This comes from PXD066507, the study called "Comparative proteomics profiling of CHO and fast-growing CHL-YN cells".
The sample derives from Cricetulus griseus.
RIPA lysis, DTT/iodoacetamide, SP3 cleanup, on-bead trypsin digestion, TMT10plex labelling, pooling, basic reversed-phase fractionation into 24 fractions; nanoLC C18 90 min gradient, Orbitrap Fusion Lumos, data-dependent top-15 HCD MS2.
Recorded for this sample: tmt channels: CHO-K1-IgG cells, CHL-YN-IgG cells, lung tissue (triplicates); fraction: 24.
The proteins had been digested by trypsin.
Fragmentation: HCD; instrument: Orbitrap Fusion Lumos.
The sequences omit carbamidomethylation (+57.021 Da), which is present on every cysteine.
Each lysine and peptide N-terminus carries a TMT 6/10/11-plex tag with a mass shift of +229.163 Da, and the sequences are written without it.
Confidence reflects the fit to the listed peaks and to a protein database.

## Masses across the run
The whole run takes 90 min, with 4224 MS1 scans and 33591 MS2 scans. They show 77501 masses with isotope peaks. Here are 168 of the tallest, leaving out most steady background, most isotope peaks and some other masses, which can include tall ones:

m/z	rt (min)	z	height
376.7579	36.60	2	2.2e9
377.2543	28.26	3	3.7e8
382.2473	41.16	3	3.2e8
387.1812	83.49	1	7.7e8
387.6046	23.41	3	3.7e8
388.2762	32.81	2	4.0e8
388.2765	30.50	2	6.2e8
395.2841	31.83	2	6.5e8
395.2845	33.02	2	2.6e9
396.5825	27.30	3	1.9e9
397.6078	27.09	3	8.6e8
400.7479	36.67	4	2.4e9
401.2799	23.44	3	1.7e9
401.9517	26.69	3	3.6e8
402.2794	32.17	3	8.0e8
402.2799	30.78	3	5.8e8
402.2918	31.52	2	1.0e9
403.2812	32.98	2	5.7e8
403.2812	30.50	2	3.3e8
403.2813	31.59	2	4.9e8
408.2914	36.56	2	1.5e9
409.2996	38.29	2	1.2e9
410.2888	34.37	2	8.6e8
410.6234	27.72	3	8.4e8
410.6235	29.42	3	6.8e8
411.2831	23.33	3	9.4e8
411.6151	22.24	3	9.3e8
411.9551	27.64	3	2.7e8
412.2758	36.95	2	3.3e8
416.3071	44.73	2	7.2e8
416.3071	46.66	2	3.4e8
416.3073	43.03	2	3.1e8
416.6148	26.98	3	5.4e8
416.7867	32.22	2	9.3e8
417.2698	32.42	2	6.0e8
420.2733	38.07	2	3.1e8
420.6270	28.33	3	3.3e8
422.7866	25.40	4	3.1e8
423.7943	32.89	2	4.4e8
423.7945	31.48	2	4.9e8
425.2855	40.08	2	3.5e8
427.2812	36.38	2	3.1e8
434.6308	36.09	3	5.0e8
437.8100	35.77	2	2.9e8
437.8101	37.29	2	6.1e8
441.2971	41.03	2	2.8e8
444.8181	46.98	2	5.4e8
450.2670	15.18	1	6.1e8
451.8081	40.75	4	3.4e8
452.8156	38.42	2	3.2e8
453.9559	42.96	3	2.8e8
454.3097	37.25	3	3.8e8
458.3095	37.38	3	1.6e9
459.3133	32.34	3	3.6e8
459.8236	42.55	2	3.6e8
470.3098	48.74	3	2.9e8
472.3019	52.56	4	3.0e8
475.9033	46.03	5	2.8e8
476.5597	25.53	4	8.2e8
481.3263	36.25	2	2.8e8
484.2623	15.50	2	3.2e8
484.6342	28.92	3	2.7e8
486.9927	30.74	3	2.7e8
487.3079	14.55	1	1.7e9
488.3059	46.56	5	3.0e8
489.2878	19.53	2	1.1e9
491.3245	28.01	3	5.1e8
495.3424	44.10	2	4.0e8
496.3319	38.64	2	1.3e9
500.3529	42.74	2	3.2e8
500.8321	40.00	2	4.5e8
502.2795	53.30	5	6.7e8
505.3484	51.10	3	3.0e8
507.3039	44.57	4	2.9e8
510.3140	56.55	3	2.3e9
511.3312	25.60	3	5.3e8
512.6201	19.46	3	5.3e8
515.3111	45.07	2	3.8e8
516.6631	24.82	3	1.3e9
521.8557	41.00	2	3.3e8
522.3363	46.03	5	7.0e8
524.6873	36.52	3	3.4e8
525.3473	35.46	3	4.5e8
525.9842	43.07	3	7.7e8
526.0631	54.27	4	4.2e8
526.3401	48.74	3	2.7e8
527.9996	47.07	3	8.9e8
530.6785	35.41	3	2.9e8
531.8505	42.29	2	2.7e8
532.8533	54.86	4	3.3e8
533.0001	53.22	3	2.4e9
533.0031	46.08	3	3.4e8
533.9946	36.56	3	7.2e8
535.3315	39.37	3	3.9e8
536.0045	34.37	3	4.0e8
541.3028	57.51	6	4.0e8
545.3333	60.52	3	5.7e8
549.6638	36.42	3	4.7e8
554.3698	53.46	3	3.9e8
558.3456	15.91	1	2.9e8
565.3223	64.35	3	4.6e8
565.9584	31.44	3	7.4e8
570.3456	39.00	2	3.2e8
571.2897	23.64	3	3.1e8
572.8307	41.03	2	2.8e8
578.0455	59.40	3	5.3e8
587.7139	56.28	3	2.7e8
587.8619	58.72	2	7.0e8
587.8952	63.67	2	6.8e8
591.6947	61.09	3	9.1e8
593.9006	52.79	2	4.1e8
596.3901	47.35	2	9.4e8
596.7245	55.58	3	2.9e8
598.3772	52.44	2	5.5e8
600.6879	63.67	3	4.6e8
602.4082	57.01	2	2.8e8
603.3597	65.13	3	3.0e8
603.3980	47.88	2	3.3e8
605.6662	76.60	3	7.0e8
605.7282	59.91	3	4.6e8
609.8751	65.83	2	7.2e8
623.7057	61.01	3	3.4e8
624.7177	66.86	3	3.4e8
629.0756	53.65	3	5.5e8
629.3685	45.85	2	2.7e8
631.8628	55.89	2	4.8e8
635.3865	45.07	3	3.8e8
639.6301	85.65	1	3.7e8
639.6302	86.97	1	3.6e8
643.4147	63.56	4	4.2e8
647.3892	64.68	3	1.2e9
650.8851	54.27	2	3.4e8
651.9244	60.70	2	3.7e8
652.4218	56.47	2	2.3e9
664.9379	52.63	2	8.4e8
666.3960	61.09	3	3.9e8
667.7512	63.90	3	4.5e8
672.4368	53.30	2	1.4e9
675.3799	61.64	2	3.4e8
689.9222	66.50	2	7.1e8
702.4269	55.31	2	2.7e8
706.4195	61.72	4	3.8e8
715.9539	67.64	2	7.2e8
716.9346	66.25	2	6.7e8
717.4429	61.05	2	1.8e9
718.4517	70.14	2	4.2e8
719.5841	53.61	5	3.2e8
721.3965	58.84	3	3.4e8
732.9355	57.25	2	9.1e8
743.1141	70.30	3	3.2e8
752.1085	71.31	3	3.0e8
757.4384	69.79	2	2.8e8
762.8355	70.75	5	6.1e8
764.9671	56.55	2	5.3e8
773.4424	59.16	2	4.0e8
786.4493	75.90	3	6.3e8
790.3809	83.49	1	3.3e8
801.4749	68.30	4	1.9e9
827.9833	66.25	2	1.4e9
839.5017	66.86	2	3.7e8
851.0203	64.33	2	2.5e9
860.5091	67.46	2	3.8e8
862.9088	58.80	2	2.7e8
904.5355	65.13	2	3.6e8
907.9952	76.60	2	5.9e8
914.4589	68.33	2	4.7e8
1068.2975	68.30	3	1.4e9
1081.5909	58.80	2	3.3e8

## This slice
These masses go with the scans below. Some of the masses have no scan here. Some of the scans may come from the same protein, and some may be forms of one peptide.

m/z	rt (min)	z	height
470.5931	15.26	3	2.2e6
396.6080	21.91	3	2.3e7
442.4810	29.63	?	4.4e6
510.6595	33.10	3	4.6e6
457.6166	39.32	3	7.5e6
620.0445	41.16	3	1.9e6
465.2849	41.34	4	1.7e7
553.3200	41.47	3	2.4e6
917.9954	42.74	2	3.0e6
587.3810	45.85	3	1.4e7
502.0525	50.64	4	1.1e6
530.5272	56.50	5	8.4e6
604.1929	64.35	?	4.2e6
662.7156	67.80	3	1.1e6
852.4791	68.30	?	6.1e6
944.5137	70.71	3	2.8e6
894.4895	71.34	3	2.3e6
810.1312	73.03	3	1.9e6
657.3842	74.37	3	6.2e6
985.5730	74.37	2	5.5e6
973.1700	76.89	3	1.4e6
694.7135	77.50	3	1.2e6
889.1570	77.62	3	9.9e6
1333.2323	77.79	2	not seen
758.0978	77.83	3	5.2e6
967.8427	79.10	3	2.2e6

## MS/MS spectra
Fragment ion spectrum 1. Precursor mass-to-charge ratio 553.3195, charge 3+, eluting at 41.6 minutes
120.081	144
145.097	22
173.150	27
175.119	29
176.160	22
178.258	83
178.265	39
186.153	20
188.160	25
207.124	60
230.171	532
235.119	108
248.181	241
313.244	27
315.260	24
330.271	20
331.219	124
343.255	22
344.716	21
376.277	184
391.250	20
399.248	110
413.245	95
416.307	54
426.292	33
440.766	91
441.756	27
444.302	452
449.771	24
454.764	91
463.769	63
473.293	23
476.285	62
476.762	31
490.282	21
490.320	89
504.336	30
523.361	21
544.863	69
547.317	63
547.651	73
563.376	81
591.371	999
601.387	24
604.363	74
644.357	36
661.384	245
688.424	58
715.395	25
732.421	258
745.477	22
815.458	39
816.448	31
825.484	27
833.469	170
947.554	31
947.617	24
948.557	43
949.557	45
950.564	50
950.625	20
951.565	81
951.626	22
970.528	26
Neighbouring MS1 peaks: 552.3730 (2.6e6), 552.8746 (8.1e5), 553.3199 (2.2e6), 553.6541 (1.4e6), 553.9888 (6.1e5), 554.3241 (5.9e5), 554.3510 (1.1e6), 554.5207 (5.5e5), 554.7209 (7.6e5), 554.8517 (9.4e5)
Matched peaks:
  376.277 y1+ +K
  490.320 y2+ +N
  604.363 y3+ +N
  661.384 y4+ +G
  732.421 y5+ +A
  833.469 y6+ +T
  970.528 y7+ +H
  331.219 b1+ +T
  444.302 b2+ +I
  591.371 b3+ +F
  688.424 b4+ +P
  825.484 b5+ +H
  413.245 b5++
  463.769 b6++ +T
  473.293 y2-NH3+
  644.357 y4-NH3+
  715.395 y5-NH3+
  815.458 y6-H2O+
  816.448 y6-NH3+
  476.762 y7-H2O++
  426.292 b2-H2O+
  454.764 b6-H2O++
  490.282 b7-H2O++
  416.307 a2+
  563.376 a3+
  547.317 parent-H2O+++
  207.124 internal PH-CO
  235.119 internal PH
  120.081 imm(F)
  230.171 cleaved tag
  547.651 parent-H2O+++ M+1
Putative peptide: TIFPHTAGNNK [99%]

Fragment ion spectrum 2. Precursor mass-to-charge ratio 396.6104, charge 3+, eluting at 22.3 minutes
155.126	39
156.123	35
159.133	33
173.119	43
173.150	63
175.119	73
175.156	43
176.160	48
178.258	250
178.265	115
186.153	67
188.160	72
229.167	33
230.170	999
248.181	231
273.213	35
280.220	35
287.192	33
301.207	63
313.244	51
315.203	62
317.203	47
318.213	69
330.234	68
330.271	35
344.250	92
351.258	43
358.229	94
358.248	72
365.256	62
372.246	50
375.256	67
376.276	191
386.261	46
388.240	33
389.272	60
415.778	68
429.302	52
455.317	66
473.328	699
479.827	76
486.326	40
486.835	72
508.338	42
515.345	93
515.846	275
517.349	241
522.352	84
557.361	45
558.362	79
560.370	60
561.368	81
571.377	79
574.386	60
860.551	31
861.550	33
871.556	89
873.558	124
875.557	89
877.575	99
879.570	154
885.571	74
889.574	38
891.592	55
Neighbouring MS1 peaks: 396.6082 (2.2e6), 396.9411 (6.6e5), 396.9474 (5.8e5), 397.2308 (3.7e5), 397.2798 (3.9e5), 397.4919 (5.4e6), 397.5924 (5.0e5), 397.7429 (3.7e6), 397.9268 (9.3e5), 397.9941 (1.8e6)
Matched peaks: no assignments
Putative peptide: unknown

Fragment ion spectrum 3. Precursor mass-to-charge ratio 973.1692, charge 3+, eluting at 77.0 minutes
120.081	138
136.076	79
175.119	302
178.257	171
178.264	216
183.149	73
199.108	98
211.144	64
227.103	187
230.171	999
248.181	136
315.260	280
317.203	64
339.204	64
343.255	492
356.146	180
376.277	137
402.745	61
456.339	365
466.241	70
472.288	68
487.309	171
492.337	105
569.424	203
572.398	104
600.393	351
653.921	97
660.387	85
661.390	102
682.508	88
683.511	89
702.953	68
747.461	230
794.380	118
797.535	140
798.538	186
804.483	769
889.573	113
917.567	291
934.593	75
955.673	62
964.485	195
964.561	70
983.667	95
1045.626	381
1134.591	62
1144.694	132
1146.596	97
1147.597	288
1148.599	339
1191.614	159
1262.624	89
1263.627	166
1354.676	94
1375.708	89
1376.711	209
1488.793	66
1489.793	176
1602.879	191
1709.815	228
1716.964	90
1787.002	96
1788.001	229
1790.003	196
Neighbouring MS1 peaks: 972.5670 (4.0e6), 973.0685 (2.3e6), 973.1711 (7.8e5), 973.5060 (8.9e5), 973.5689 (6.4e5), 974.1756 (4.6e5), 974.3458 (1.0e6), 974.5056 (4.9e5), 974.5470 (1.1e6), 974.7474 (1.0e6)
Matched peaks:
  175.119 y1+ +R
  317.203 b1+ +S
  487.309 b3+ +LG
  600.393 b4+ +L
  747.461 b5+ +F
  804.483 b6+ +G
  917.567 b7+ +I
  1045.626 b8+ +Q
  1144.694 b9+ +V
  794.380 y7-CH4SO+
  964.485 y9-CH4SO+
  1134.591 y11-CH4SO+
  1191.614 y12-CH4SO+
  1354.676 y13-CH4SO+
  1709.815 y16-CH4SO+
  572.398 a4+
  889.573 a7+
  356.146 internal PEE
  120.081 imm(F)
  136.076 imm(Y)
  230.171 cleaved tag
Putative peptide: SLGLFGIQVPEEYGGLGLSNTM[Oxidation]YAR [90%]

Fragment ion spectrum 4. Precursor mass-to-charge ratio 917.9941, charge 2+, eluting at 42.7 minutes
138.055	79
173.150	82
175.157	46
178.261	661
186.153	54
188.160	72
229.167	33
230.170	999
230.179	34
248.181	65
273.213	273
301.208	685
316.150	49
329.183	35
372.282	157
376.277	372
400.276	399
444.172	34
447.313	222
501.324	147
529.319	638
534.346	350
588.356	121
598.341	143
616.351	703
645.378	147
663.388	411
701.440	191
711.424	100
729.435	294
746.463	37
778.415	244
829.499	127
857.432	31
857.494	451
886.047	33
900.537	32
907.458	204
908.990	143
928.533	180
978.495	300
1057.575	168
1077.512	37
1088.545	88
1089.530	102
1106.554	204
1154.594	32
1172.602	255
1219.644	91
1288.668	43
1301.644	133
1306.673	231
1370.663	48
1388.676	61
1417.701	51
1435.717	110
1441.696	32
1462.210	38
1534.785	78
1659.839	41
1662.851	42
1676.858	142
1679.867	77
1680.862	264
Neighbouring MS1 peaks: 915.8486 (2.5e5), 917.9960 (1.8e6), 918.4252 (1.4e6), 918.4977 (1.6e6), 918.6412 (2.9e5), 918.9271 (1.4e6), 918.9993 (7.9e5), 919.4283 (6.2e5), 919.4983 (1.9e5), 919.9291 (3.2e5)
Matched peaks:
  376.277 y1+ +K
  447.313 y2+ +A
  534.346 y3+ +S
  663.388 y4+ +E
  778.415 y5+ +D
  907.458 y6+ +E
  978.495 y7+ +A
  1106.554 y8+ +Q
  1219.644 y9+ +I
  1306.673 y10+ +S
  1435.717 y11+ +E
  1534.785 y12+ +V
  301.208 b1+ +A
  400.276 b2+ +V
  529.319 b3+ +E
  616.351 b4+ +S
  729.435 b5+ +I
  857.494 b6+ +Q
  928.533 b7+ +A
  1057.575 b8+ +E
  1172.602 b9+ +D
  1301.644 b10+ +E
  1388.676 b11+ +S
  645.378 y4-H2O+
  1088.545 y8-H2O+
  1089.530 y8-NH3+
  1288.668 y10-H2O+
  1417.701 y11-H2O+
  598.341 b4-H2O+
  711.424 b5-H2O+
  1154.594 b9-H2O+
  1370.663 b11-H2O+
  1441.696 b12-H2O+
  273.213 a1+
  372.282 a2+
  501.324 a3+
  588.356 a4+
  701.440 a5+
  829.499 a6+
  900.537 a7+
  908.990 parent-H2O++
  316.150 internal VES
  329.183 internal SIQ
  444.172 internal QAED
  230.170 cleaved tag
Putative peptide: AVESIQAEDESAK [99%]

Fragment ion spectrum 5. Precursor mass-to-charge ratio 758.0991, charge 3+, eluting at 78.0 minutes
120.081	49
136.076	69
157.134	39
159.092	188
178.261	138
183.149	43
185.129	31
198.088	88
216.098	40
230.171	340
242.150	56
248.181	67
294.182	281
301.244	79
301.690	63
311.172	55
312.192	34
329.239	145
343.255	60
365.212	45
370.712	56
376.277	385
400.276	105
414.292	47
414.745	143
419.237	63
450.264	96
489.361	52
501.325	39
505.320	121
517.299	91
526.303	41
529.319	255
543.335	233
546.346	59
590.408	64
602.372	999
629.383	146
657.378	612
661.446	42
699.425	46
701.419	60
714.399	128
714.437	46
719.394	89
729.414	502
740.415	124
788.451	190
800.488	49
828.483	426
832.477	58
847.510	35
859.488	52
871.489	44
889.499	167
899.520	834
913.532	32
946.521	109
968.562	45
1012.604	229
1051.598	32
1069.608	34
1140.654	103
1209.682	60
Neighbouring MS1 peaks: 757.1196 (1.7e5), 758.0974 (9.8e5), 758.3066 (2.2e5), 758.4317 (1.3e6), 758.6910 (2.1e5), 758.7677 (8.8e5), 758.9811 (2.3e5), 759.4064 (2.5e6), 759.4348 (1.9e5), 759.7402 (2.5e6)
Matched peaks:
  376.277 y1+ +K
  505.320 y2+ +E
  602.372 y3+ +P
  301.690 y3++
  788.451 y4+ +W
  859.488 y5+ +A
  946.521 y6+ +S
  343.255 b1+ +L
  414.292 b2+ +A
  543.335 b3+ +E
  729.414 b4+ +W
  828.483 b5+ +V
  899.520 b6+ +A
  1012.604 b7+ +I
  1140.654 b8+ +Q
  1209.682 b9-H2O+
  701.419 a4+
  800.488 a5+
  157.134 internal AI-CO
  185.129 internal AI
  198.088 internal QS-H2O
  216.098 internal QS
  242.150 internal IQ
  159.092 imm(W)
  230.171 cleaved tag
Putative peptide: LAEWVAIQSVSAWPEK [99%]

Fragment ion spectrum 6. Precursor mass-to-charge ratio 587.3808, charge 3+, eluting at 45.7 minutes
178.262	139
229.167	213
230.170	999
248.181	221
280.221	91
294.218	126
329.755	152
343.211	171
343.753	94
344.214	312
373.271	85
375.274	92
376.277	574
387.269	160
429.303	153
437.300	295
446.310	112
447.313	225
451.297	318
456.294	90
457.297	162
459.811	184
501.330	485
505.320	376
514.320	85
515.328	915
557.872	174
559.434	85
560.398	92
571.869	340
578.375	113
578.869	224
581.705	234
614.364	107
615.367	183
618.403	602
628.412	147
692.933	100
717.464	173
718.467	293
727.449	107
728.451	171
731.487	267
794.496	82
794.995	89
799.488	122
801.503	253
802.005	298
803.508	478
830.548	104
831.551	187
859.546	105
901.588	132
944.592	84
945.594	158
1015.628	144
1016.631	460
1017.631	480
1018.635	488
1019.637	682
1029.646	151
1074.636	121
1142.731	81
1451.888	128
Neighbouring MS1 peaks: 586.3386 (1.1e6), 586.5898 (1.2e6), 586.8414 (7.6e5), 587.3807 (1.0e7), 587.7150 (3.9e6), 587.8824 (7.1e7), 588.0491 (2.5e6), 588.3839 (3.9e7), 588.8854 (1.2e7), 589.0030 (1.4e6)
Matched peaks:
  376.277 y1+ +K
  505.320 y2+ +E
  618.403 y3+ +L
  731.487 y4+ +I
  859.546 y5+ +Q
  1074.636 y7+ +SQ
  294.218 b1++ +K
  343.753 b2++ +V
  387.269 b3++ +S
  901.588 b4+ +Q
  451.297 b4++
  1029.646 b5+ +Q
  515.328 b5++
  1142.731 b6+ +I
  571.869 b6++
  628.412 b7++ +L
  692.933 b8++ +E
  559.434 a1+
  581.705 parent-NH3+++
  230.170 cleaved tag
Putative peptide: KVSQQILEK [99%]

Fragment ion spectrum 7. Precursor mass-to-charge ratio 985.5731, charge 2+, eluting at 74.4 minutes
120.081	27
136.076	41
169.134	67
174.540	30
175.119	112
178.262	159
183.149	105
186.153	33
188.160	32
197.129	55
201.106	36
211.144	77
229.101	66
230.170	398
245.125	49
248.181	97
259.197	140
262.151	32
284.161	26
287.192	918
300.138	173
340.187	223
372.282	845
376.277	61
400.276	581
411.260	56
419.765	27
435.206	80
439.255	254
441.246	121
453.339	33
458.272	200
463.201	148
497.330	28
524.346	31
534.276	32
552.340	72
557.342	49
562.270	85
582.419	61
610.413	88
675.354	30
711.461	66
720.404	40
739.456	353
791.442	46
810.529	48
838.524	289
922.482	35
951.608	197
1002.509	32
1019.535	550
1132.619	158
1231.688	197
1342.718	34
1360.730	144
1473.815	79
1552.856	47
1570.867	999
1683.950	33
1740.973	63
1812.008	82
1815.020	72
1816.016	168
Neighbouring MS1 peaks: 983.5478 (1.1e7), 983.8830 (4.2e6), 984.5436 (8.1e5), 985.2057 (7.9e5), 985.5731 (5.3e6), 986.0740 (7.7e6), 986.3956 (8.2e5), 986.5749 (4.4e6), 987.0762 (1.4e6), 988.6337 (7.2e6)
Matched peaks:
  175.119 y1+ +R
  262.151 y2+ +S
  458.272 y4+ +PV
  557.342 y5+ +V
  720.404 y6+ +Y
  791.442 y7+ +A
  922.482 y8+ +M
  1019.535 y9+ +P
  1132.619 y10+ +I
  1231.688 y11+ +V
  1360.730 y12+ +E
  1473.815 y13+ +I
  1570.867 y14+ +P
  1683.950 y15+ +I
  287.192 b1+ +G
  400.276 b2+ +I
  497.330 b3+ +P
  610.413 b4+ +I
  739.456 b5+ +E
  838.524 b6+ +V
  951.608 b7+ +I
  245.125 y2-NH3+
  441.246 y4-NH3+
  1002.509 y9-NH3+
  1342.718 y12-H2O+
  1552.856 y14-H2O+
  259.197 a1+
  372.282 a2+
  582.419 a4+
  711.461 a5+
  810.529 a6+
  169.134 internal VP-CO
  183.149 internal IP-CO
  197.129 internal VP
  201.106 internal PM-CO
  211.144 internal IP
  229.101 internal PM
  284.161 internal PVS
  300.138 internal PMA
  340.187 internal PIE
  439.255 internal PIEV
  463.201 internal PMAY
  552.340 internal PIEVI
  562.270 internal PMAYV
  136.076 imm(Y)
  230.170 cleaved tag
Putative peptide: GIPIEVIPMAYVPVSR [99%]

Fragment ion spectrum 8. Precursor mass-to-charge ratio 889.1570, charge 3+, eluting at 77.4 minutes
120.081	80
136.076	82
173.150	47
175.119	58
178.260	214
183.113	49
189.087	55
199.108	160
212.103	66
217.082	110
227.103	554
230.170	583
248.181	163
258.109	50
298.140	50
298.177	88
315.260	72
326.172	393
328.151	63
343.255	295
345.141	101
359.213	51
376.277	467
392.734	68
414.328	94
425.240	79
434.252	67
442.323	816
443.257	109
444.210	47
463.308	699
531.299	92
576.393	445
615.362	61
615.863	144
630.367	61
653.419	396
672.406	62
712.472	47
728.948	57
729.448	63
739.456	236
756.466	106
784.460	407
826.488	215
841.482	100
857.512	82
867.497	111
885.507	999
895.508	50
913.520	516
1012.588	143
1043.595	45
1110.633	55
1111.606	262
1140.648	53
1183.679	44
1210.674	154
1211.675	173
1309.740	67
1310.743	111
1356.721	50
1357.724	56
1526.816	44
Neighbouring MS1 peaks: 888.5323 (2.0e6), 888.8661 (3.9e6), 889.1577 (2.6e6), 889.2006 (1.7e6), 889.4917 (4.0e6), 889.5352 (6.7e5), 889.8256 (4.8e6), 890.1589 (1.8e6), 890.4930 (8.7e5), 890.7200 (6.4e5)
Matched peaks:
  376.277 y1+ +K
  463.308 y2+ +S
  576.393 y3+ +L
  739.456 y4+ +Y
  826.488 y5+ +S
  913.520 y6+ +S
  1012.588 y7+ +V
  1140.648 y8+ +Q
  1356.721 y10+ +SE
  343.255 b1+ +L
  442.323 b2+ +V
  653.419 b4+ +PN
  784.460 b5+ +M
  885.507 b6+ +T
  1111.606 b8+ +PE
  1210.674 b9+ +V
  1309.740 b10+ +V
  895.508 y6-H2O+
  867.497 b6-H2O+
  315.260 a1+
  414.328 a2+
  756.466 a5+
  857.512 a6+
  189.087 internal SE-CO
  199.108 internal TP
  212.103 internal PN
  217.082 internal SE
  227.103 internal PE
  258.109 internal EQ
  326.172 internal PEV
  328.151 internal TPE
  345.141 internal SEQ
  425.240 internal PEVV
  444.210 internal VSEQ
  136.076 imm(Y)
  230.170 cleaved tag
  1211.675 b9+ M+1
  1357.724 y10+ M+1
Putative peptide: LVPNMTPEVVSEQVSSYLSK [99%]

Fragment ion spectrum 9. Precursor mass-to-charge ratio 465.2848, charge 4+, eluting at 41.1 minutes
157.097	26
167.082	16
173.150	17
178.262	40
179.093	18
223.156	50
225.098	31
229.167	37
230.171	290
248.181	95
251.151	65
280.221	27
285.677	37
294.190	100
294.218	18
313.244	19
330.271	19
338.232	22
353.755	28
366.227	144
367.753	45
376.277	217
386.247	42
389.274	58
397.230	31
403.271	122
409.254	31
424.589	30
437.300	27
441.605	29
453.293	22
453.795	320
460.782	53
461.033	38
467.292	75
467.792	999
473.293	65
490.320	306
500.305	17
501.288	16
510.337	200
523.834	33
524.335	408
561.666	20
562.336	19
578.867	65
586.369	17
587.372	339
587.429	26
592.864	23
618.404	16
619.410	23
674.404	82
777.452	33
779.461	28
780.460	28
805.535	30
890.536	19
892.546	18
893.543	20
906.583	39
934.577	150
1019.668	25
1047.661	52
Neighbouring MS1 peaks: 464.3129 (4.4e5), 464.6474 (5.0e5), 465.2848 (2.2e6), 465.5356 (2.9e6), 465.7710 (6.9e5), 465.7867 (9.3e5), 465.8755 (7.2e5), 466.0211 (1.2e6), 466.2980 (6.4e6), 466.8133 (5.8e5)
Matched peaks:
  376.277 y1+ +K
  490.320 y2+ +N
  587.372 y3+ +P
  294.190 y3++
  674.404 y4+ +S
  587.429 b1+ +K
  294.218 b1++
  367.753 b2++ +F
  805.535 b3+ +A
  403.271 b3++
  934.577 b4+ +E
  467.792 b4++
  1047.661 b5+ +L
  524.335 b5++
  592.864 b6++ +H
  424.589 b7+++ +S
  473.293 y2-NH3+
  285.677 y3-NH3++
  397.230 y5-H2O++
  906.583 a4+
  1019.668 a5+
  460.782 parent-H2O++++
  461.033 parent-NH3++++
  223.156 internal LH-CO
  225.098 internal HS
  251.151 internal LH
  230.171 cleaved tag
Putative peptide: KFAELHSPNK [99%]

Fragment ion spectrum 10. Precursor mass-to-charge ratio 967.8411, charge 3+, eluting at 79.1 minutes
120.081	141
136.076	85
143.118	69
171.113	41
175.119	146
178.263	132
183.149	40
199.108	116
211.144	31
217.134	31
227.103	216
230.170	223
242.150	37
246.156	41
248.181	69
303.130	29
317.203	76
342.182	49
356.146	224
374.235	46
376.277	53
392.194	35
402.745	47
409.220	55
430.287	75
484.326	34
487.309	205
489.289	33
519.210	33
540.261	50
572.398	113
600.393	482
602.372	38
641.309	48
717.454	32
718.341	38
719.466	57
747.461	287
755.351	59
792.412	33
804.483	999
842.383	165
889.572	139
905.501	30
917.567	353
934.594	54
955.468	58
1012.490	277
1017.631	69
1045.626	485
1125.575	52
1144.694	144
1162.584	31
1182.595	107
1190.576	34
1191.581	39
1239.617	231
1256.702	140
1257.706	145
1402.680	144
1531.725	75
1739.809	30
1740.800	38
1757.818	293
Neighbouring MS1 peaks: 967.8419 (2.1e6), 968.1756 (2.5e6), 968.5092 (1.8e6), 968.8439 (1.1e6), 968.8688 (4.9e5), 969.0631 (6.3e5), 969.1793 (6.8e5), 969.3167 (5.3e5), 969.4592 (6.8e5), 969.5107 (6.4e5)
Relative to scan 3, this peptide measures about 15.98 Da lighter. The peaks in common include that scan's b3+, b4+, b5+, b6+, b7+, b8+, b9+ and y1+.
Matched peaks:
  175.119 y1+ +R
  246.156 y2+ +A
  409.220 y3+ +Y
  540.261 y4+ +M
  641.309 y5+ +T
  755.351 y6+ +N
  842.383 y7+ +S
  955.468 y8+ +L
  1012.490 y9+ +G
  1125.575 y10+ +L
  1182.595 y11+ +G
  1239.617 y12+ +G
  1402.680 y13+ +Y
  1531.725 y14+ +E
  1757.818 y16+ +PE
  317.203 b1+ +S
  430.287 b2+ +L
  487.309 b3+ +G
  600.393 b4+ +L
  747.461 b5+ +F
  804.483 b6+ +G
  917.567 b7+ +I
  1045.626 b8+ +Q
  1144.694 b9+ +V
  392.194 y3-NH3+
  1739.809 y16-H2O+
  1740.800 y16-NH3+
  572.398 a4+
  719.466 a5+
  889.572 a7+
  1017.631 a8+
  143.118 internal LG-CO
  171.113 internal LG
  199.108 internal PE-CO
  227.103 internal PE
  242.150 internal IQ
  303.130 internal SNT
  356.146 internal PEE
  519.210 internal PEEY
  120.081 imm(F)
  136.076 imm(Y)
  230.170 cleaved tag
Putative peptide: SLGLFGIQVPEEYGGLGLSNTMYAR [99%]

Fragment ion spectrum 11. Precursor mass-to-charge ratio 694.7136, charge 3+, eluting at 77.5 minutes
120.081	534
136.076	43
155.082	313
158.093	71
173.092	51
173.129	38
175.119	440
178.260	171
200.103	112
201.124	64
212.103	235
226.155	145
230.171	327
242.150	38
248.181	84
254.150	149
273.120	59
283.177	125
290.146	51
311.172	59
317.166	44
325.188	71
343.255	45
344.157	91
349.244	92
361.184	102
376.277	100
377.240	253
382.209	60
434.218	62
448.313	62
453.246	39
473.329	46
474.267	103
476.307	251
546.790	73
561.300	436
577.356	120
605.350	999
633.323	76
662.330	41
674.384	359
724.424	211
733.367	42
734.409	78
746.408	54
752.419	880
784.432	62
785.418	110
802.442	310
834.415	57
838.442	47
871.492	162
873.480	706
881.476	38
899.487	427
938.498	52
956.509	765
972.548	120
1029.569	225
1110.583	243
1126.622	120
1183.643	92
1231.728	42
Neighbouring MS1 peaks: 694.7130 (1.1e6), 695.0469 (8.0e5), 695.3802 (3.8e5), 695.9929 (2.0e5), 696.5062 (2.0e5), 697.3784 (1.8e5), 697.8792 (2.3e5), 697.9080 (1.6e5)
Matched peaks:
  175.119 y1+ +R
  290.146 y2+ +D
  361.184 y3+ +A
  474.267 y4+ +I
  561.300 y5+ +S
  674.384 y6+ +L
  802.442 y7+ +Q
  873.480 y8+ +A
  972.548 y9+ +V
  1029.569 y10+ +G
  1126.622 y11+ +P
  1183.643 y12+ +G
  377.240 b1+ +F
  476.307 b2+ +V
  605.350 b3+ +E
  752.419 b4+ +F
  899.487 b5+ +F
  956.509 b6+ +G
  1110.583 b8+ +PG
  158.093 y1-NH3+
  273.120 y2-NH3+
  344.157 y3-NH3+
  784.432 y7-H2O+
  785.418 y7-NH3+
  734.409 b4-H2O+
  881.476 b5-H2O+
  938.498 b6-H2O+
  349.244 a1+
  448.313 a2+
  577.356 a3+
  724.424 a4+
  871.492 a5+
  155.082 internal GP
  173.129 internal LS-CO
  200.103 internal AQ
  201.124 internal LS
  212.103 internal GPG
  242.150 internal QL
  254.150 internal PGV
  311.172 internal GPGV
  325.188 internal PGVA
  453.246 internal PGVAQ
  120.081 imm(F)
  230.171 cleaved tag
Putative peptide: FVEFFGPGVAQLSIADR [99%]

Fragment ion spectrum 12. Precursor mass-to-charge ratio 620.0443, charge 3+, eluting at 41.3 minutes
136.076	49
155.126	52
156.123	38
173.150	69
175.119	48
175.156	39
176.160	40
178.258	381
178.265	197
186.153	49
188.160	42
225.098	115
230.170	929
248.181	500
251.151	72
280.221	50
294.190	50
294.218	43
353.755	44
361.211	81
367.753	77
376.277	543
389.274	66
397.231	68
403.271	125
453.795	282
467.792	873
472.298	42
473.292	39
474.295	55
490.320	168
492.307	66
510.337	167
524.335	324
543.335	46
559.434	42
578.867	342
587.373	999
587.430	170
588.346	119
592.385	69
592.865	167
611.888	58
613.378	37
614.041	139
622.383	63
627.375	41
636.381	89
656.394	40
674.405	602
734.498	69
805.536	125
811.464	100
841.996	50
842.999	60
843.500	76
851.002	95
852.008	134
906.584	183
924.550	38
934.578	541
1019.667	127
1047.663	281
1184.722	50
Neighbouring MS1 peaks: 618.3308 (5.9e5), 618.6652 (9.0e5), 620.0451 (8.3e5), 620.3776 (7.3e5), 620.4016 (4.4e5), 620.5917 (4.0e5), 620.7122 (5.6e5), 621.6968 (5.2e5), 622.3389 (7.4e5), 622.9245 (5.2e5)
The same neutral mass as scan 9, at another charge and at about the same time. The peaks in common include scan 9's b5+, b5++, b6++, y1+, y2+, y3+, y3++ and y4+.
Matched peaks:
  376.277 y1+ +K
  490.320 y2+ +N
  587.373 y3+ +P
  294.190 y3++
  674.405 y4+ +S
  811.464 y5+ +H
  924.550 y6+ +L
  587.430 b1+ +K
  294.218 b1++
  734.498 b2+ +F
  367.753 b2++
  805.536 b3+ +A
  403.271 b3++
  934.578 b4+ +E
  467.792 b4++
  1047.663 b5+ +L
  524.335 b5++
  1184.722 b6+ +H
  592.865 b6++
  636.381 b7++ +S
  473.292 y2-NH3+
  656.394 y4-H2O+
  397.231 y5-H2O++
  627.375 b7-H2O++
  559.434 a1+
  906.584 a4+
  1019.667 a5+
  614.041 parent-H2O+++
  225.098 internal HS
  251.151 internal LH
  230.170 cleaved tag
Putative peptide: KFAELHSPNK [99%]

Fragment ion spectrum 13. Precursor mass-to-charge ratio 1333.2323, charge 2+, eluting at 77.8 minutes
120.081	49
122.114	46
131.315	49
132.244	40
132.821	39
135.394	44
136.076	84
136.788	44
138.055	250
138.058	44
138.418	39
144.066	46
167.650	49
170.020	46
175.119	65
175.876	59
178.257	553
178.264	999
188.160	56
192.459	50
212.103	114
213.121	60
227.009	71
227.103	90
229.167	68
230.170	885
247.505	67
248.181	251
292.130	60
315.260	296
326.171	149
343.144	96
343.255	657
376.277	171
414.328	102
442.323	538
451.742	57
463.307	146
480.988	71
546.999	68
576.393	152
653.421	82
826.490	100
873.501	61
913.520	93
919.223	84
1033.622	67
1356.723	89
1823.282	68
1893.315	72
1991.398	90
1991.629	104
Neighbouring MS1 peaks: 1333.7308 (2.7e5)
The same neutral mass as scan 8, at another charge and at about the same time. Shared peaks include scan 8's b2+, b4+, y1+, y2+, y3+, y5+, y6+ and y10+.
Matched peaks:
  376.277 y1+ +K
  463.307 y2+ +S
  576.393 y3+ +L
  826.490 y5+ +SY
  913.520 y6+ +S
  1356.723 y10+
  343.255 b1+ +L
  442.323 b2+ +V
  653.421 b4+ +PN
  315.260 a1+
  414.328 a2+
  326.171 internal PEV
  343.144 internal PNM
  136.076 imm(Y)
  230.170 cleaved tag
Putative peptide: LVPNMTPEVVSEQVSSYLSK [90%]

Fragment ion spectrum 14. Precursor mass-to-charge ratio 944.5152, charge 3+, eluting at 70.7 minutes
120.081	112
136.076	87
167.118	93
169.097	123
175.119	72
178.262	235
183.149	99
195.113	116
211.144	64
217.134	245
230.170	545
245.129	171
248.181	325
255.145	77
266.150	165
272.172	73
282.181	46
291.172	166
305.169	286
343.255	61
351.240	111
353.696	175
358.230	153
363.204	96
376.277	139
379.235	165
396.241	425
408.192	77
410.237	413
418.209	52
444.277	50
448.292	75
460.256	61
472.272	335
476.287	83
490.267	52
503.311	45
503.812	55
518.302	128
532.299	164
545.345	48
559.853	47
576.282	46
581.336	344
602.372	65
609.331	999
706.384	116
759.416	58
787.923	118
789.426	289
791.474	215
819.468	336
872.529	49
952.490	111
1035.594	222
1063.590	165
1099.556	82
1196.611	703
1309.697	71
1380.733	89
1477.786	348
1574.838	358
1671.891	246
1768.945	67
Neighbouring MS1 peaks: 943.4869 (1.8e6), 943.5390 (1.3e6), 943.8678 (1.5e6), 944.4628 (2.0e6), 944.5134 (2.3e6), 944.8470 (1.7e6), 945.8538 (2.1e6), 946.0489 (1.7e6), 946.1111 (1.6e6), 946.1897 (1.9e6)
Matched peaks:
  175.119 y1+ +R
  272.172 y2+ +P
  789.426 y7+
  952.490 y8+ +Y
  1099.556 y9+ +F
  1196.611 y10+ +P
  1309.697 y11+ +L
  1380.733 y12+ +A
  1477.786 y13+ +P
  1574.838 y14+ +P
  787.923 y14++
  1671.891 y15+ +P
  1768.945 y16+ +P
  358.230 b1+ +Q
  472.272 b2+ +N
  609.331 b3+ +H
  305.169 b3++
  706.384 b4+ +P
  353.696 b4++
  819.468 b5+ +L
  410.237 b5++
  1063.590 b7+ +PF
  532.299 b7++
  255.145 y2-NH3+
  418.209 y3-NH3+
  444.277 a2+
  581.336 a3+
  791.474 a5+
  1035.594 a7+
  167.118 internal PP-CO
  169.097 internal PA
  183.149 internal PL-CO
  195.113 internal PP
  211.144 internal PL
  217.134 internal PF-CO
  245.129 internal PF
  266.150 internal PPA
  282.181 internal PAL
  363.204 internal PPPA
  379.235 internal PPAL
  408.192 internal PFY
  460.256 internal PPPPA
  476.287 internal PPPAL
  576.282 internal PFYPA
  120.081 imm(F)
  136.076 imm(Y)
  230.170 cleaved tag
Putative peptide: QNHPLPFPPPPALPFYPASVYPR [99%]

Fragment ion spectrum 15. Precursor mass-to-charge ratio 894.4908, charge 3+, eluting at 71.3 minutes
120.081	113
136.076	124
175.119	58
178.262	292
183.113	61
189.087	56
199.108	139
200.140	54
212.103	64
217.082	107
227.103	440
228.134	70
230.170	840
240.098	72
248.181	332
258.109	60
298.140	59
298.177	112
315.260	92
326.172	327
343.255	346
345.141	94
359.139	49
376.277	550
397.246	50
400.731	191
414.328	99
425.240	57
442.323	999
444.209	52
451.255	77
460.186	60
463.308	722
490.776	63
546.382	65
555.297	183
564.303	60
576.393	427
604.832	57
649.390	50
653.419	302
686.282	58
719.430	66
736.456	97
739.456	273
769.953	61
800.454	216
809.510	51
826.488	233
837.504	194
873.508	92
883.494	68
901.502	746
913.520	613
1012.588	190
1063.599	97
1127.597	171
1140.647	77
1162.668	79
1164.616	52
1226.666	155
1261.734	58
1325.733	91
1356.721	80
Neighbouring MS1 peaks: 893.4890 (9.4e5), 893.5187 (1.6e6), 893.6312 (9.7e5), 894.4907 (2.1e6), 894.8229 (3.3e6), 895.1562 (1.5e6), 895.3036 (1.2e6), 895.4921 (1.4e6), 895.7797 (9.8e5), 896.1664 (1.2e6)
Relative to scan 13, this peptide measures about 16.00 Da heavier. Shared peaks include that scan's b2+, b4+, y1+, y2+, y3+, y5+, y6+ and y10+.
Matched peaks:
  376.277 y1+ +K
  463.308 y2+ +S
  576.393 y3+ +L
  739.456 y4+ +Y
  826.488 y5+ +S
  913.520 y6+ +S
  1012.588 y7+ +V
  1140.647 y8+ +Q
  1356.721 y10+ +SE
  343.255 b1+ +L
  442.323 b2+ +V
  653.419 b4+ +PN
  800.454 b5+ +M[Oxidation]
  901.502 b6+ +T
  1127.597 b8+ +PE
  1226.666 b9+ +V
  1325.733 b10+ +V
  736.456 b5-CH4SO+
  837.504 b6-CH4SO+
  883.494 b6-H2O+
  1063.599 b8-CH4SO+
  1162.668 b9-CH4SO+
  1261.734 b10-CH4SO+
  315.260 a1+
  414.328 a2+
  873.508 a6+
  189.087 internal SE-CO
  199.108 internal TP
  200.140 internal QV-CO
  212.103 internal PN
  217.082 internal SE
  227.103 internal PE
  228.134 internal QV
  240.098 internal EQ-H2O
  258.109 internal EQ
  326.172 internal PEV
  345.141 internal SEQ
  359.139 internal PNM[Oxidation]
  425.240 internal PEVV
  444.209 internal VSEQ
  460.186 internal PNM[Oxidation]T
  686.282 internal PNM[Oxidation]TPE
  136.076 imm(Y)
  230.170 cleaved tag
Putative peptide: LVPNM[Oxidation]TPEVVSEQVSSYLSK [99%]

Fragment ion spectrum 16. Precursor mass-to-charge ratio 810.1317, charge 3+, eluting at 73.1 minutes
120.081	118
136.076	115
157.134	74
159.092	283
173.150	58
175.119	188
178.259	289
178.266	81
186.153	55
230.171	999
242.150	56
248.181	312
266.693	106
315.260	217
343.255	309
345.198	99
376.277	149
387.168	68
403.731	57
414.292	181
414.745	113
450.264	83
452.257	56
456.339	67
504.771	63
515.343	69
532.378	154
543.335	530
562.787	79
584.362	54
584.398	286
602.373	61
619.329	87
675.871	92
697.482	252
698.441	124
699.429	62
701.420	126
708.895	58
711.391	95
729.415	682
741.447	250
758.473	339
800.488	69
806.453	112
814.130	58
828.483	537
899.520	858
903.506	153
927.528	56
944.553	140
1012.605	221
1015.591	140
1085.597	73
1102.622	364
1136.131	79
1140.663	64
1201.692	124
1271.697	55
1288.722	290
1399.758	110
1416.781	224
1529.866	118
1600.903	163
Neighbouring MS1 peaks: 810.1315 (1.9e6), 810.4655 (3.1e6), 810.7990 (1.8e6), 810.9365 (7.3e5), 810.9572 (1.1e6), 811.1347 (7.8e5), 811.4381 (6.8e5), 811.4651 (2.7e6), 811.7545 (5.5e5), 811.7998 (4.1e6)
Compared with scan 5, this peptide measures about 156.10 Da heavier. The peaks in common include that scan's b1+, b2+, b3+, b4+, b5+, b6+, b7+ and b8+. Moved by the same mass: that scan's y1+ to 532.378 (y2+ here), y3+ to 758.473 (y4+ here), y4+ to 944.553 (y5+ here), y5+ to 1015.591 (y6+ here), y6+ to 1102.622 (y7+ here).
Matched peaks:
  175.119 y1+ +R
  532.378 y2+ +K
  266.693 y2++
  758.473 y4+ +PE
  944.553 y5+ +W
  1015.591 y6+ +A
  1102.622 y7+ +S
  1201.692 y8+ +V
  1288.722 y9+ +S
  1416.781 y10+ +Q
  708.895 y10++
  1529.866 y11+ +I
  1600.903 y12+ +A
  343.255 b1+ +L
  414.292 b2+ +A
  543.335 b3+ +E
  729.415 b4+ +W
  828.483 b5+ +V
  899.520 b6+ +A
  1012.605 b7+ +I
  1140.663 b8+ +Q
  741.447 y4-NH3+
  927.528 y5-NH3+
  1085.597 y7-NH3+
  1271.697 y9-NH3+
  1399.758 y10-NH3+
  315.260 a1+
  515.343 a3+
  701.420 a4+
  800.488 a5+
  242.150 internal IQ
  387.168 internal AEW
  584.362 internal PEK
  159.092 imm(W)
  230.171 cleaved tag
Putative peptide: LAEWVAIQSVSAWPEKR [99%]

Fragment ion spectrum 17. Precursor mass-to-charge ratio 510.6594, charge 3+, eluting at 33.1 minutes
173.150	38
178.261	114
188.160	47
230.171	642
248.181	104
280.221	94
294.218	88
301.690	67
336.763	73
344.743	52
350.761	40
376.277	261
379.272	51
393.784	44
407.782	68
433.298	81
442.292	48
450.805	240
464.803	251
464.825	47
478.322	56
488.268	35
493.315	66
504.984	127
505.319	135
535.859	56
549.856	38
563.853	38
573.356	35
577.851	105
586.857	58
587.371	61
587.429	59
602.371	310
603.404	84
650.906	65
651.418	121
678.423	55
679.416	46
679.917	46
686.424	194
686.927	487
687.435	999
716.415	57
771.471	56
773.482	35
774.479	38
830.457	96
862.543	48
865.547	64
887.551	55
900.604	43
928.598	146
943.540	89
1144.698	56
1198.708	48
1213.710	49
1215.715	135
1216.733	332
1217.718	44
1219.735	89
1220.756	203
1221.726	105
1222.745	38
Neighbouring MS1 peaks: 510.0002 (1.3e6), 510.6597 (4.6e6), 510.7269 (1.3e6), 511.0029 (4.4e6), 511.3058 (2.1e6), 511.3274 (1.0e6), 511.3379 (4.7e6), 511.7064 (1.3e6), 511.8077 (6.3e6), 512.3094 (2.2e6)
Matched peaks:
  376.277 y1+ +K
  505.319 y2+ +E
  602.371 y3+ +P
  301.690 y3++
  716.415 y4+ +N
  830.457 y6+ +GG
  943.540 y7+ +L
  587.429 b1+ +K
  294.218 b1++
  350.761 b2++ +L
  379.272 b3++ +G
  407.782 b4++ +G
  928.598 b5+ +N
  464.803 b5++
  577.851 b7++ +PE
  900.604 a5+
  504.984 parent-NH3+++
  230.171 cleaved tag
Putative peptide: KLGGNPEK [99%]

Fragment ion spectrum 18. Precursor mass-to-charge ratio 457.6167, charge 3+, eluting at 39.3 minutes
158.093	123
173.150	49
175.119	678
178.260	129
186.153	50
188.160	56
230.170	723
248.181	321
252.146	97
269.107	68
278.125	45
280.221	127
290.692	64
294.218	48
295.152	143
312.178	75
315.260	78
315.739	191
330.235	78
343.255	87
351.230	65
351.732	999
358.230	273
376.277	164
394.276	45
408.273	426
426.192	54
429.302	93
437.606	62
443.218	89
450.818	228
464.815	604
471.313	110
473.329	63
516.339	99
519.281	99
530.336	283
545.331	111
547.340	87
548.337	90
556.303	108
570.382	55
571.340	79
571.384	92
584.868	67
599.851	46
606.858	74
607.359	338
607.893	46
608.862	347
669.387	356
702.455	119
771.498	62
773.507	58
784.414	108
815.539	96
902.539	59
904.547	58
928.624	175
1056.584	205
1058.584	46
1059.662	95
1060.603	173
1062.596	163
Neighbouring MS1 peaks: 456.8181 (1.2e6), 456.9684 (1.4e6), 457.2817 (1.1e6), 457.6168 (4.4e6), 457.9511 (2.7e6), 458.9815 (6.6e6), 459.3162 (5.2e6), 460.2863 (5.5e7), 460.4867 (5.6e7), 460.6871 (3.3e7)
Matched peaks:
  175.119 y1+ +R
  312.178 y2+ +H
  443.218 y3+ +M
  556.303 y4+ +L
  669.387 y5+ +I
  784.414 y6+ +D
  294.218 b1++ +K
  702.455 b2+ +D
  351.732 b2++
  815.539 b3+ +I
  408.273 b3++
  928.624 b4+ +L
  464.815 b4++
  1059.662 b5+ +M
  530.336 b5++
  158.093 y1-NH3+
  295.152 y2-NH3+
  426.192 y3-NH3+
  269.107 internal MH
  230.170 cleaved tag
Putative peptide: KDILMHR [99%]

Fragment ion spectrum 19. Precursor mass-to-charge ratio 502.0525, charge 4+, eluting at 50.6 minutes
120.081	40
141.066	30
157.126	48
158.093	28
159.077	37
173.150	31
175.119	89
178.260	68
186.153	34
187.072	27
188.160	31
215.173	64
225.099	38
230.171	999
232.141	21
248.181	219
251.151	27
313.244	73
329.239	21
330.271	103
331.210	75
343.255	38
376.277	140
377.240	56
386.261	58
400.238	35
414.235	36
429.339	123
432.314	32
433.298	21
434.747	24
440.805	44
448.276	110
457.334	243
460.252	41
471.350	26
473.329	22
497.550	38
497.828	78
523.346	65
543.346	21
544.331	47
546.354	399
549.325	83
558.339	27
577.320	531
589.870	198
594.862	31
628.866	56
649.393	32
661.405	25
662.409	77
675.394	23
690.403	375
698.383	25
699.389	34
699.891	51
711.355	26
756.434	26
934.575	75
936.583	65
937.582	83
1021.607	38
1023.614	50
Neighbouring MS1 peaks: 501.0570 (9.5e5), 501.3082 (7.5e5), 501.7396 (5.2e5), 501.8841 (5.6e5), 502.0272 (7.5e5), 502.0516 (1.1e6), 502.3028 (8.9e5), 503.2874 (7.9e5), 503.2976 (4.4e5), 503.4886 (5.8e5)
Matched peaks:
  376.277 y1+ +K
  523.346 y2+ +F
  440.805 y3++ +K
  497.828 y4++ +N
  546.354 y5++ +P
  589.870 y6++ +S
  377.240 b1+ +F
  448.276 b2+ +A
  577.320 b3+ +E
  690.403 b4+ +L
  414.235 b5++ +H
  649.393 y7-H2O++
  549.325 a3+
  662.409 a4+
  497.550 parent-H2O++++
  120.081 imm(F)
  230.171 cleaved tag
Putative peptide: FAELHSPNKFK [99%]

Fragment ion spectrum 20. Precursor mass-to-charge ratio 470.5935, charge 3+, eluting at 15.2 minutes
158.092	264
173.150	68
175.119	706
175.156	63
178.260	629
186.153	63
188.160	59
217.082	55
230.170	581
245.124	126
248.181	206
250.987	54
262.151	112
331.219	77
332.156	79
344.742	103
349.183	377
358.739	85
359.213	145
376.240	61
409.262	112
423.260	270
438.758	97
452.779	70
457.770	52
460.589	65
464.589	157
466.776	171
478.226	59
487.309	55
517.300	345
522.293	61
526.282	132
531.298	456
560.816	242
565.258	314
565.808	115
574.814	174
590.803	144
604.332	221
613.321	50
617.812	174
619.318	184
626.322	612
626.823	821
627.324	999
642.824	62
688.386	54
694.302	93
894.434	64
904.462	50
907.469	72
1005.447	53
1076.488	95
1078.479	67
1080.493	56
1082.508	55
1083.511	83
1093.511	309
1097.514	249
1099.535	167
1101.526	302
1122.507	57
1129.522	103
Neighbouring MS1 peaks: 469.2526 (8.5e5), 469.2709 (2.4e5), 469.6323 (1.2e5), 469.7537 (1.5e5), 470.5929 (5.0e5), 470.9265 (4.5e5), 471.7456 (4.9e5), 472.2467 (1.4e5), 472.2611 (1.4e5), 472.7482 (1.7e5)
Matched peaks:
  175.119 y1+ +R
  262.151 y2+ +S
  349.183 y3+ +S
  478.226 y4+ +E
  565.258 y5+ +S
  694.302 y6+ +E
  526.282 y7++ +K
  359.213 b1+ +E
  358.739 b2++ +K
  423.260 b3++ +E
  466.776 b4++ +S
  531.298 b5++ +E
  574.814 b6++ +S
  158.092 y1-NH3+
  245.124 y2-NH3+
  332.156 y3-NH3+
  457.770 b4-H2O++
  522.293 b5-H2O++
  565.808 b6-H2O++
  331.219 a1+
  464.589 parent-H2O+++
  230.170 cleaved tag
Putative peptide: EKESESSR [99%]

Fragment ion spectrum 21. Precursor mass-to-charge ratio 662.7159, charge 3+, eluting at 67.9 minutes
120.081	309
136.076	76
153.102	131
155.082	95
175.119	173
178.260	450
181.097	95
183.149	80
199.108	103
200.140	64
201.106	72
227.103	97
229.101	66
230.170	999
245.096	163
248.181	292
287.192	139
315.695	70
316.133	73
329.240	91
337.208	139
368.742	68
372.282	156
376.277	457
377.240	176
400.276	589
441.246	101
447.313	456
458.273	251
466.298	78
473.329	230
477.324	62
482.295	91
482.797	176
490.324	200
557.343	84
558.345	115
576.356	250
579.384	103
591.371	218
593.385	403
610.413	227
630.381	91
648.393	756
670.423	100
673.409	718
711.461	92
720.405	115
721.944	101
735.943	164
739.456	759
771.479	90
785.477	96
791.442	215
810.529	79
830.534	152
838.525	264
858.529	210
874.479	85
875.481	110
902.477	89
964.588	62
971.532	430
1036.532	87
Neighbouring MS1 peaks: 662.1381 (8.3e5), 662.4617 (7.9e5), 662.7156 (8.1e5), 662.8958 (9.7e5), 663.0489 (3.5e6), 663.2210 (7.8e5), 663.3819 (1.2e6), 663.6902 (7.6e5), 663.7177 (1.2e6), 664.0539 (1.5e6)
Against scan 7, the neutral mass is about 15.99 Da heavier. The peaks in common include scan 7's b4+, b5+, b6+, y1+, y4+, y5+, y6+ and y7+.
Matched peaks:
  175.119 y1+ +R
  458.273 y4+ +PVS
  557.343 y5+ +V
  720.405 y6+ +Y
  791.442 y7+ +A
  287.192 b1+ +G
  400.276 b2+ +I
  610.413 b4+ +PI
  739.456 b5+ +E
  838.525 b6+ +V
  441.246 y4-NH3+
  874.479 y8-CH4SO+
  971.532 y9-CH4SO+
  372.282 a2+
  711.461 a5+
  810.529 a6+
  316.133 internal PM[Oxidation]A
  136.076 imm(Y)
  230.170 cleaved tag
Putative peptide: GIPIEVIPM[Oxidation]AYVPVSR [99%]

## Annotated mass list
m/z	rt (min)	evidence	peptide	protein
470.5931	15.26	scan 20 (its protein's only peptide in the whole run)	EKESESSR	Slc16a10 (rests on one peptide)
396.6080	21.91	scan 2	no label	-
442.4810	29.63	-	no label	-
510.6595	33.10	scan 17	KLGGNPEK	Aco1
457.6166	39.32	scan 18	KDILMHR	Cndp2
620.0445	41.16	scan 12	KFAELHSPNK	Cndp2
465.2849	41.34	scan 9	KFAELHSPNK	Cndp2
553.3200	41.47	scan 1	TIFPHTAGNNK	BAR/IMD domain-containing adapter protein 2-like 1 (A0A061I0V1)
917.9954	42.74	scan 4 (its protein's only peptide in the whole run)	AVESIQAEDESAK	Maea (rests on one peptide)
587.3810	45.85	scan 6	KVSQQILEK	Acad9
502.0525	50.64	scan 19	FAELHSPNKFK	Cndp2
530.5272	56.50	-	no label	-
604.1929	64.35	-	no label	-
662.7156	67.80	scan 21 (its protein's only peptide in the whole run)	GIPIEVIPM[Oxidation]AYVPVSR	Rpia (rests on one peptide)
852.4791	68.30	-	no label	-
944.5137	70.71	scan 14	QNHPLPFPPPPALPFYPASVYPR	Serine/threonine-protein kinase WNK2 (G3GUH8)
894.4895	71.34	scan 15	LVPNM[Oxidation]TPEVVSEQVSSYLSK	Cndp2
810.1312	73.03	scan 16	LAEWVAIQSVSAWPEKR	Cndp2
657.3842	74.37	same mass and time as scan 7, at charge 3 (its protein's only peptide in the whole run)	GIPIEVIPMAYVPVSR	Rpia (rests on one peptide)
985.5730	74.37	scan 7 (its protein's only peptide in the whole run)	GIPIEVIPMAYVPVSR	Rpia (rests on one peptide)
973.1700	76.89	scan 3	SLGLFGIQVPEEYGGLGLSNTM[Oxidation]YAR	Acad9
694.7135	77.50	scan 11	FVEFFGPGVAQLSIADR	Aco1
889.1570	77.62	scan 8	LVPNMTPEVVSEQVSSYLSK	Cndp2
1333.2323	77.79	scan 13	LVPNMTPEVVSEQVSSYLSK	Cndp2
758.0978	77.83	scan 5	LAEWVAIQSVSAWPEK	Cndp2
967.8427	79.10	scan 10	SLGLFGIQVPEEYGGLGLSNTMYAR	Acad9

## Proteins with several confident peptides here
- Scans 3, 6 and 10: 2 peptides of Complex I assembly factor ACAD9, mitochondrial (Acad9, A0A061IML4). These scans cover residues 110-134 and 607-615 of its 628 residues.
- Scans 5, 8, 9, 12, 13, 15, 16, 18 and 19: 6 peptides of Cytosolic non-specific dipeptidase (Cndp2, G3I692). These scans cover residues 22-38, 302-308 and 344-375 of its 475 residues.
- Scans 11 and 17: 2 peptides of Cytoplasmic aconitate hydratase (Aco1, A0A3L7I3N2). These scans cover residues 106-113 and 277-293 of its 889 residues.